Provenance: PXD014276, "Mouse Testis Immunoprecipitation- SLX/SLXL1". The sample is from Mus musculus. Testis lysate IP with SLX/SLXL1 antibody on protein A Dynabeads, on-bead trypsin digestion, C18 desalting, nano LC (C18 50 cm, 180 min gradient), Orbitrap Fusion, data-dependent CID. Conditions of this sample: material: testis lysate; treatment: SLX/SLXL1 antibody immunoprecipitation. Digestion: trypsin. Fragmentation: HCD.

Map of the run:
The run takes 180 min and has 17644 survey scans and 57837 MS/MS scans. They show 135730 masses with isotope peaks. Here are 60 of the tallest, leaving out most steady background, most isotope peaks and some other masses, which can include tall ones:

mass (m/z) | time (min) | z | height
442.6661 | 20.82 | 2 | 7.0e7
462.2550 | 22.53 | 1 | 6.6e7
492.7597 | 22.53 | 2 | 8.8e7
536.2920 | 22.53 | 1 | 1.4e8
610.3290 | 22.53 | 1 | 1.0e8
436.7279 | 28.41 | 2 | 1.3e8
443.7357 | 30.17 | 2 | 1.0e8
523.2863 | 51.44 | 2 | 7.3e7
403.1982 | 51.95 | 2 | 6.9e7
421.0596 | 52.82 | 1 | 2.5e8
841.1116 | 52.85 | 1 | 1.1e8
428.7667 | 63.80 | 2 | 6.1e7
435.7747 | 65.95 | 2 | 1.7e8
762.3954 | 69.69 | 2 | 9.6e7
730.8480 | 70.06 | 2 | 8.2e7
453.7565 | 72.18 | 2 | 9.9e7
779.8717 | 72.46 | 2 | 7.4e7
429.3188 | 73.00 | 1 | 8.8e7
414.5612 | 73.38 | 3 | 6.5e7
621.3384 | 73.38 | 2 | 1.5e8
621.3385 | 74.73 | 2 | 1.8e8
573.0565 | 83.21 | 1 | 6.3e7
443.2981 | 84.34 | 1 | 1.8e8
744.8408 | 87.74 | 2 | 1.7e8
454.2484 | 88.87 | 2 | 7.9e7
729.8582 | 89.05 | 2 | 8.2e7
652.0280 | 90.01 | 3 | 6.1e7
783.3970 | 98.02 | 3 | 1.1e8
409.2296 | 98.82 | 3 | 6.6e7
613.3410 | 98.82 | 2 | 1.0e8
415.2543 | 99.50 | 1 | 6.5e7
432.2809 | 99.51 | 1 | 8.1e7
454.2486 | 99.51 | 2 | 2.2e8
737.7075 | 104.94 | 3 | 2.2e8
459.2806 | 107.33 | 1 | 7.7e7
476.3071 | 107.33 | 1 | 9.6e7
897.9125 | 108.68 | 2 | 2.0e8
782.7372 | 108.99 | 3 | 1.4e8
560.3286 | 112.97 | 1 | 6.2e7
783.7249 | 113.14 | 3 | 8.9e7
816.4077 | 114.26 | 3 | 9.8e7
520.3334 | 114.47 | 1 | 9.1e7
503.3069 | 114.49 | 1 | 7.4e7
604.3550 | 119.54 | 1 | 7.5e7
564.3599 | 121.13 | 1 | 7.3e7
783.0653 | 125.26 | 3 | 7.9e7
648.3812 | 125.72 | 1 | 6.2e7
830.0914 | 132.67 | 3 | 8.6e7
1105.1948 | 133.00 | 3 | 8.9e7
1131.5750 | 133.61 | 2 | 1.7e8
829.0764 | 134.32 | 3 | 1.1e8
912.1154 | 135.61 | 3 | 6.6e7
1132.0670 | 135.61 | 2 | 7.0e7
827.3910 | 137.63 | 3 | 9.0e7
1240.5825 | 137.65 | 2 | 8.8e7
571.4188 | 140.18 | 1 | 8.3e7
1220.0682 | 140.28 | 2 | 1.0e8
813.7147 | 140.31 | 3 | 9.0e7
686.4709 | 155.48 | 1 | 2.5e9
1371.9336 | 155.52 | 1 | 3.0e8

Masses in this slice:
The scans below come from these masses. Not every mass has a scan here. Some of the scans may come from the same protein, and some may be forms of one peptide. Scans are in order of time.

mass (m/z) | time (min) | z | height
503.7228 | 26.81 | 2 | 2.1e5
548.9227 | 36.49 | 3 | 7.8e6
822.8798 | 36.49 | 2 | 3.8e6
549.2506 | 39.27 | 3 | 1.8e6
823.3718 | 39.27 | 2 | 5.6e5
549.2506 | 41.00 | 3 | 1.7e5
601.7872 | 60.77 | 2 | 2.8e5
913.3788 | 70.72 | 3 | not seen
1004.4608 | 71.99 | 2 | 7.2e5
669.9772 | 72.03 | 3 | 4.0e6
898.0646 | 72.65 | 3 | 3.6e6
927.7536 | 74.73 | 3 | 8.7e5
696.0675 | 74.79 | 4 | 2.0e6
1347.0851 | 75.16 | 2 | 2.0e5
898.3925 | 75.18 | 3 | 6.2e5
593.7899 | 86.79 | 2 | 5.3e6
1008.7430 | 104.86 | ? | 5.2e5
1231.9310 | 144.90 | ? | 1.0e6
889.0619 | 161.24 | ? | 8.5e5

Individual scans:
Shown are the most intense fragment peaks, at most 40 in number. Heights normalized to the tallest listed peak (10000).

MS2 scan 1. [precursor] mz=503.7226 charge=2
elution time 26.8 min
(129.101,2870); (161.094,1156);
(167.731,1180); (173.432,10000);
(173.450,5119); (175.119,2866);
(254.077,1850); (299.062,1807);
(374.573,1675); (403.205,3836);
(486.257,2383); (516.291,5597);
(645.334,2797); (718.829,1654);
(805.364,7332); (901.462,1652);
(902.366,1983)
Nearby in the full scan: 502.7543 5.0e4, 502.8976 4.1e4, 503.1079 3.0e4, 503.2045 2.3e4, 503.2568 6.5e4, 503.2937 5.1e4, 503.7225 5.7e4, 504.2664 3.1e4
Interpreted peaks: 175.119 is y1; 403.205 is y3; 516.291 is y4; 645.334 is y5; 805.364 is y6
Candidate: SNC[+57.0215]EINNR 0.99
Source protein: Pericentriolar material 1 protein (Pcm1, Q9R0L6)

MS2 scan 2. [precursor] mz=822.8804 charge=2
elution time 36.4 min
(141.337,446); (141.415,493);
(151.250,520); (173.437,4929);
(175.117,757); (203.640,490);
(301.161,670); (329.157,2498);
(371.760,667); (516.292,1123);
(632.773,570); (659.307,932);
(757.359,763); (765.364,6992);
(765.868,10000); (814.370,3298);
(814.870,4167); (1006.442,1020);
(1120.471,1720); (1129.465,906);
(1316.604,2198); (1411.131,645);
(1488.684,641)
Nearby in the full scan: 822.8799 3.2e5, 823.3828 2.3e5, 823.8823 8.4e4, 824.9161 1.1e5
Interpreted peaks: 175.117 is y1; 301.161 is a3; 329.157 is b3; 516.292 is y4; 765.364 is y13^2; 765.868 is y13^2 13C; 814.370 is precursor-NH3^2; 814.870 is precursor-NH3^2 13C; 1006.442 is y8; 1120.471 is y9; 1129.465 is b10; 1316.604 is y11
Candidate: DGRPVNSNC[+57.0215]EINNR 0.90
Source protein: Pericentriolar material 1 protein (Pcm1, Q9R0L6)

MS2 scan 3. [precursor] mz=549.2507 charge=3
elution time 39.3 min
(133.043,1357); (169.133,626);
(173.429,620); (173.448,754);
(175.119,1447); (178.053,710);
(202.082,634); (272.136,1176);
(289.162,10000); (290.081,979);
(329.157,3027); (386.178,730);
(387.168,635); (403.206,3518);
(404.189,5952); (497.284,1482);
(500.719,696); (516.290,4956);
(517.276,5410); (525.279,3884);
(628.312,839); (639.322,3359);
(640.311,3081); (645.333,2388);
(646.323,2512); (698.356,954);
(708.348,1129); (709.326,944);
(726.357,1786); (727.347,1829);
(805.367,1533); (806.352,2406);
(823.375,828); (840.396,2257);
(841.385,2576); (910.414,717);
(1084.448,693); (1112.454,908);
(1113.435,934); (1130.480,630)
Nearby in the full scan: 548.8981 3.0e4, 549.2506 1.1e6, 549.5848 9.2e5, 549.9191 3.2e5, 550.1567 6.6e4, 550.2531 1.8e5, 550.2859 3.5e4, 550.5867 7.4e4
Relative to scan 2, the neutral mass is about 0.98 Da heavier. Recurring here: that scan's b3 and y1. Shifted by that mass: scan 2's y4 to 517.276.
Interpreted peaks: 133.043 is imm(C(cam)); 175.119 is y1; 202.082 is internal NS; 272.136 is y2-NH3; 289.162 is y2; 290.081 is internal C[+57.0215]E; 329.157 is b3; 386.178 is y3-H2O; 404.189 is y3; 497.284 is a5; 500.719 is b9^2; 517.276 is y4; 525.279 is b5; 628.312 is y5-H2O; 639.322 is b6; 646.323 is y5; 698.356 is a7; 708.348 is b7-H2O; 709.326 is b7-NH3; 726.357 is b7; 806.352 is y6; 823.375 is b8-NH3; 840.396 is b8; 1112.454 is b10-NH3
Candidate: DGRPVNSNC[+57.0215]EIN[+0.9840]NR 0.90; else DGRPVNSN[+0.9840]C[+57.0215]EINNR 0.05
Source protein: Pericentriolar material 1 protein (Pcm1, Q9R0L6)

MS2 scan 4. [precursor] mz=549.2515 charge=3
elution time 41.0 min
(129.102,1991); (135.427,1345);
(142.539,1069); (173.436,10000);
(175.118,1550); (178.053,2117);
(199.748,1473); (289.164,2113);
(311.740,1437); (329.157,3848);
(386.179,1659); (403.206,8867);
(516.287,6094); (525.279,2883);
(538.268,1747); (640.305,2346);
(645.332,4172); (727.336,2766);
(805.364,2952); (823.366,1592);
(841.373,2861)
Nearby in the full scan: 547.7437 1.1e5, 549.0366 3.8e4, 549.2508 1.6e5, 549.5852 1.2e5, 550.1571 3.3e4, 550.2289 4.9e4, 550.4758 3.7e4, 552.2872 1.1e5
The same precursor as scan 3, but 2 min later. A modification may sit on another residue here, which would move the fragments between the two sites. Recurring here: that scan's b3, b5, y1 and y2.
Interpreted peaks: 175.118 is y1; 289.164 is y2; 329.157 is b3; 386.179 is y3-NH3; 403.206 is y3; 516.287 is y4; 525.279 is b5; 640.305 is b6; 645.332 is y5; 727.336 is b7; 805.364 is y6; 823.366 is b8-H2O; 841.373 is b8
Candidate: DGRPVN[+0.9840]SNC[+57.0215]EINNR 0.98
Source protein: Pericentriolar material 1 protein (Pcm1, Q9R0L6)

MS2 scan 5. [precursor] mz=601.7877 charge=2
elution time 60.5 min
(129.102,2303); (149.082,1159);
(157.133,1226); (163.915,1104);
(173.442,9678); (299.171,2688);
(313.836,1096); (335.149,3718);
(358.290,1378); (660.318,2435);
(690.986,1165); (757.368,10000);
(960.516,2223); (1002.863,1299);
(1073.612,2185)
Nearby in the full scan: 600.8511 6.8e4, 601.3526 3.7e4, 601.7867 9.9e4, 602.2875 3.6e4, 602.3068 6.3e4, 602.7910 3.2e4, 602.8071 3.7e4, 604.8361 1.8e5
Interpreted peaks: 157.133 is a2; 299.171 is b3; 335.149 is y2; 660.318 is y5; 757.368 is y6
Candidate: ALNM[+15.9949]PPLDC[+57.0215]R 0.90
Source protein: Pericentriolar material 1 protein (Pcm1, Q9R0L6)

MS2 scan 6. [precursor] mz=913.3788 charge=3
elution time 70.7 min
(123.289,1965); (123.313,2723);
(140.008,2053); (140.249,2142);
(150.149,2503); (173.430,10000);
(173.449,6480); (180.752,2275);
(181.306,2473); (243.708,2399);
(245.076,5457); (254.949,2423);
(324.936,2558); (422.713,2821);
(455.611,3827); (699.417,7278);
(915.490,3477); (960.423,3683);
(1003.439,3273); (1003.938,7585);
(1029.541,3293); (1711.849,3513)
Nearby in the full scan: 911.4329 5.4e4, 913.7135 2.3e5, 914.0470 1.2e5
Interpreted peaks: 245.076 is b2; 699.417 is y6; 915.490 is y8; 1003.439 is y17^2; 1003.938 is y17^2 13C; 1029.541 is y9
Candidate: DEETEESEYDSEHENSEPVTNIR 0.60
Source protein: Pericentriolar material 1 protein (Pcm1, Q9R0L6), if the peptide is right

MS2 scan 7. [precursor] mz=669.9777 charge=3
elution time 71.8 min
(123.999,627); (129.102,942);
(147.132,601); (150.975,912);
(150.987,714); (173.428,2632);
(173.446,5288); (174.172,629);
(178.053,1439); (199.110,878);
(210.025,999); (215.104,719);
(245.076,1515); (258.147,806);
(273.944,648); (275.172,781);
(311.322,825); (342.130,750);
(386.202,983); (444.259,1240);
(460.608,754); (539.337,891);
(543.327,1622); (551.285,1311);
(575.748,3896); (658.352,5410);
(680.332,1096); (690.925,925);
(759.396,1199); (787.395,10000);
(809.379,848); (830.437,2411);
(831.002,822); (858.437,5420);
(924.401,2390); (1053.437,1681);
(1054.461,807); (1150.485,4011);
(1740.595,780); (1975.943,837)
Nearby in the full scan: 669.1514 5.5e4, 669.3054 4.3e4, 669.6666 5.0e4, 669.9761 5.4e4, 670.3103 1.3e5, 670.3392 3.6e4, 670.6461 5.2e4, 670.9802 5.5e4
Interpreted peaks: 129.102 is y1-H2O; 215.104 is internal VD; 245.076 is internal DE; 258.147 is y2-NH3; 275.172 is y2; 342.130 is internal PED; 386.202 is y3-H2O; 444.259 is b4; 543.327 is b5; 551.285 is y4; 575.748 is y9^2; 658.352 is b6; 680.332 is y5; 787.395 is b7; 809.379 is y6; 830.437 is a8; 858.437 is b8; 924.401 is y7; 1053.437 is y8; 1150.485 is y9
Candidate: RSSLVDEAPEDEEFEQK 0.99
Source protein: Pericentriolar material 1 protein (Pcm1, Q9R0L6)

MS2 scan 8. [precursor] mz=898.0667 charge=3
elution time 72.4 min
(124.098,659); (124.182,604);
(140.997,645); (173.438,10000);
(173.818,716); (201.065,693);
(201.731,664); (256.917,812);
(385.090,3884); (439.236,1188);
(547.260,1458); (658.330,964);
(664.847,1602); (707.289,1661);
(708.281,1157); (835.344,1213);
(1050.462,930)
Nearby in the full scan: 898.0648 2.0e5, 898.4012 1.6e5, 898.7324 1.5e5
Interpreted peaks: 439.236 is b4; 547.260 is y5; 707.289 is y6; 835.344 is y7
Candidate: NPQVASTWNEVNTNSNTQC[+57.0215]GSNNR 0.60
Source protein: Pericentriolar material 1 protein (Pcm1, Q9R0L6), if the peptide is right

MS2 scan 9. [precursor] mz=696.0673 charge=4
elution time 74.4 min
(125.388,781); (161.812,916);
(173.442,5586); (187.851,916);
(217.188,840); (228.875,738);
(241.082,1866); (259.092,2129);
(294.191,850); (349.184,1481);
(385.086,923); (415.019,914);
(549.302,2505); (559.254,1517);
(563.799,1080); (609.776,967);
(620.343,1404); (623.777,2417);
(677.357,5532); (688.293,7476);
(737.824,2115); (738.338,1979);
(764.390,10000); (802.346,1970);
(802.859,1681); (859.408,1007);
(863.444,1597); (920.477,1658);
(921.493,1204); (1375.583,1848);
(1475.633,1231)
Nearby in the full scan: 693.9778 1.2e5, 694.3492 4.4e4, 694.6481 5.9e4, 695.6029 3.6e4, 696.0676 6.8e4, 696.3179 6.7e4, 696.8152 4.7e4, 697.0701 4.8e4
Interpreted peaks: 241.082 is internal EE-H2O; 259.092 is internal EE; 349.184 is y3; 549.302 is y5; 559.254 is b10^2; 620.343 is y6; 623.777 is b11^2; 677.357 is y7; 688.293 is b12^2; 737.824 is b13^2; 764.390 is y8; 802.346 is b14^2; 859.408 is b8; 863.444 is y9; 920.477 is y10; 1375.583 is b12
Candidate: LHVAHGEDEEEEVEEEGVSGASLSSR 0.99
Source protein: Pericentriolar material 1 protein (Pcm1, Q9R0L6)

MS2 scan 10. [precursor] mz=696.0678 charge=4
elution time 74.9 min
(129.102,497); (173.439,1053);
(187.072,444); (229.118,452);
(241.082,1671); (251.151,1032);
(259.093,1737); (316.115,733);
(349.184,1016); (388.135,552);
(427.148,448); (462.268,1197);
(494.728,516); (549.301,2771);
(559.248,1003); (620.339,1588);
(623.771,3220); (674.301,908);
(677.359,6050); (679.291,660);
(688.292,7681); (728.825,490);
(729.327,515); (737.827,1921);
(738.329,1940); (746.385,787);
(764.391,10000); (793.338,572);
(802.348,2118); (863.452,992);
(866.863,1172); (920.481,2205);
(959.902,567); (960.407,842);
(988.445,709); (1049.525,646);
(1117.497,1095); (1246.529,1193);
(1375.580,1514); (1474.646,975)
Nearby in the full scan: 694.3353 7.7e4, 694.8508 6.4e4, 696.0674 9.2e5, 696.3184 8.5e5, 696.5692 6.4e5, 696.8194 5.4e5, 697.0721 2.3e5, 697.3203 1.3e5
The same precursor as scan 9. The peaks in common include scan 9's b14^2, y3, y5, y6, y7, y8, y9 and y10.
Interpreted peaks: 187.072 is internal GE; 229.118 is internal EV; 241.082 is internal EE-H2O; 251.151 is b2; 259.093 is internal EE; 316.115 is internal EEG; 349.184 is y3; 388.135 is internal EEE; 462.268 is y4; 494.728 is b9^2; 549.301 is y5; 559.248 is b10^2; 620.339 is y6; 623.771 is b11^2; 677.359 is y7; 679.291 is b12-H2O^2; 688.292 is b12^2; 728.825 is b13-H2O^2; 729.327 is b13-H2O^2 13C; 737.827 is b13^2; 738.329 is b13^2 13C; 746.385 is y8-H2O; 764.391 is y8; 793.338 is b14-H2O^2; 802.348 is b14^2; 863.452 is y9; 866.863 is b15^2; 920.481 is y10; 959.902 is b17^2; 960.407 is b17^2 13C; 988.445 is b9; 1049.525 is y11; 1117.497 is b10; 1246.529 is b11; 1375.580 is b12; 1474.646 is b13
Candidate: LHVAHGEDEEEEVEEEGVSGASLSSR 0.99
Source protein: Pericentriolar material 1 protein (Pcm1, Q9R0L6)

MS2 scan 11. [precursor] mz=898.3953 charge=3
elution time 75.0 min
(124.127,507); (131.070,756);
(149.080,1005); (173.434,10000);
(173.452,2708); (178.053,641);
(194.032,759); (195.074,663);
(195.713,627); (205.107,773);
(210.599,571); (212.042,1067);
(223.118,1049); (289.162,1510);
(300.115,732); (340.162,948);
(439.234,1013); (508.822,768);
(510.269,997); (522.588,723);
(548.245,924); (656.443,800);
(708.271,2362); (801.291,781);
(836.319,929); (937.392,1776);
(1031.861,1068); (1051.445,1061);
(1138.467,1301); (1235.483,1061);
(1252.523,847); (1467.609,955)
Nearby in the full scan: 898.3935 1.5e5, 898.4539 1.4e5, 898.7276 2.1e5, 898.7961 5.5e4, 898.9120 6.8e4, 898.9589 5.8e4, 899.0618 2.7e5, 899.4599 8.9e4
Interpreted peaks: 195.074 is b2-NH3; 289.162 is y2; 340.162 is b3; 439.234 is b4; 510.269 is b5; 548.245 is y5; 708.271 is y6; 836.319 is y7; 937.392 is y8; 1138.467 is y10; 1235.483 is y11-NH3; 1467.609 is y13
Candidate: NPQVASTWNEVNTNSNTQC[+57.0215]GSN[+0.9840]NR 0.85
Source protein: Pericentriolar material 1 protein (Pcm1, Q9R0L6)

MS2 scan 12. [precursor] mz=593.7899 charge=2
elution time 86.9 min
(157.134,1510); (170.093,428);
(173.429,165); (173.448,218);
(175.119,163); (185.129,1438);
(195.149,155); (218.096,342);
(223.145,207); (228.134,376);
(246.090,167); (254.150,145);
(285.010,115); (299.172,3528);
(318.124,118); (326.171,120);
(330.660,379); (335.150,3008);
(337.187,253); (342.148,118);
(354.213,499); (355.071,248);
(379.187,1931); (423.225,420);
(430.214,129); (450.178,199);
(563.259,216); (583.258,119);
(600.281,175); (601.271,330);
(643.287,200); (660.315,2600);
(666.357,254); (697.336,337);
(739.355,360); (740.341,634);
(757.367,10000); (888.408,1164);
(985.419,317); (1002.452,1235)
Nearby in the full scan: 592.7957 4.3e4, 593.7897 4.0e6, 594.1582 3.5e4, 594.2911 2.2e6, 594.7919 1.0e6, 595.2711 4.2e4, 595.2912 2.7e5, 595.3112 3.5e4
Relative to scan 5, this peptide measures about 16.00 Da lighter. The peaks in common include that scan's b3, y2, y5 and y6.
Interpreted peaks: 157.134 is a2; 175.119 is y1; 185.129 is b2; 218.096 is internal NM-CO; 228.134 is internal LN; 246.090 is internal NM; 299.172 is b3; 318.124 is y2-NH3; 326.171 is internal PLD; 330.660 is y5^2; 335.150 is y2; 379.187 is y6^2; 423.225 is internal PPLD; 430.214 is b4; 450.178 is y3; 563.259 is y4; 583.258 is internal PPLDC[+57.0215]; 643.287 is y5-NH3; 660.315 is y5; 739.355 is y6-H2O; 740.341 is y6-NH3; 757.367 is y6; 888.408 is y7; 985.419 is y8-NH3; 1002.452 is y8
Candidate: ALNMPPLDC[+57.0215]R 0.99
Source protein: Pericentriolar material 1 protein (Pcm1, Q9R0L6)

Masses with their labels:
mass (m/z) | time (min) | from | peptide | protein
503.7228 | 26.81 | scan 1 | SNC[+57.0215]EINNR | Pcm1
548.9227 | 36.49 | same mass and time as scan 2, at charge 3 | DGRPVNSNC[+57.0215]EINNR | Pcm1
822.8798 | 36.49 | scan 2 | DGRPVNSNC[+57.0215]EINNR | Pcm1
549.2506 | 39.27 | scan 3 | DGRPVNSNC[+57.0215]EIN[+0.9840]NR (site uncertain) | Pcm1
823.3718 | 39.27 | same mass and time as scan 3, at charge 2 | DGRPVNSNC[+57.0215]EIN[+0.9840]NR (site uncertain) | Pcm1
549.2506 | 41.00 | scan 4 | DGRPVN[+0.9840]SNC[+57.0215]EINNR | Pcm1
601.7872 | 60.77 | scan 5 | ALNM[+15.9949]PPLDC[+57.0215]R | Pcm1
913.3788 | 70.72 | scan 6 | DEETEESEYDSEHENSEPVTNIR (uncertain) | Pcm1, if the peptide is right
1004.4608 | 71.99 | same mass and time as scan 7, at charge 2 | RSSLVDEAPEDEEFEQK | Pcm1
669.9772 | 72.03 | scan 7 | RSSLVDEAPEDEEFEQK | Pcm1
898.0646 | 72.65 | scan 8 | NPQVASTWNEVNTNSNTQC[+57.0215]GSNNR (uncertain) | Pcm1, if the peptide is right
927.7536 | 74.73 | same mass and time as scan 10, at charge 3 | LHVAHGEDEEEEVEEEGVSGASLSSR | Pcm1
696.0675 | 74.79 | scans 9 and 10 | LHVAHGEDEEEEVEEEGVSGASLSSR | Pcm1
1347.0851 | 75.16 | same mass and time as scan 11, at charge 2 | NPQVASTWNEVNTNSNTQC[+57.0215]GSN[+0.9840]NR | Pcm1
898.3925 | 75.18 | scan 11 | NPQVASTWNEVNTNSNTQC[+57.0215]GSN[+0.9840]NR | Pcm1
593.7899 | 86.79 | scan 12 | ALNMPPLDC[+57.0215]R | Pcm1
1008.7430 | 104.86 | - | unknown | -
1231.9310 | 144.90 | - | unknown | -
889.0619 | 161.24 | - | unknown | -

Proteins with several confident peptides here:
- Scans 1, 2, 3, 4, 5, 7, 9, 10, 11 and 12: 6 peptides of Pericentriolar material 1 protein (Pcm1, Q9R0L6). These scans cover residues 555-592, 599-608 and 617-659 of its 2025 residues. Scans 6 and 8 may belong here too.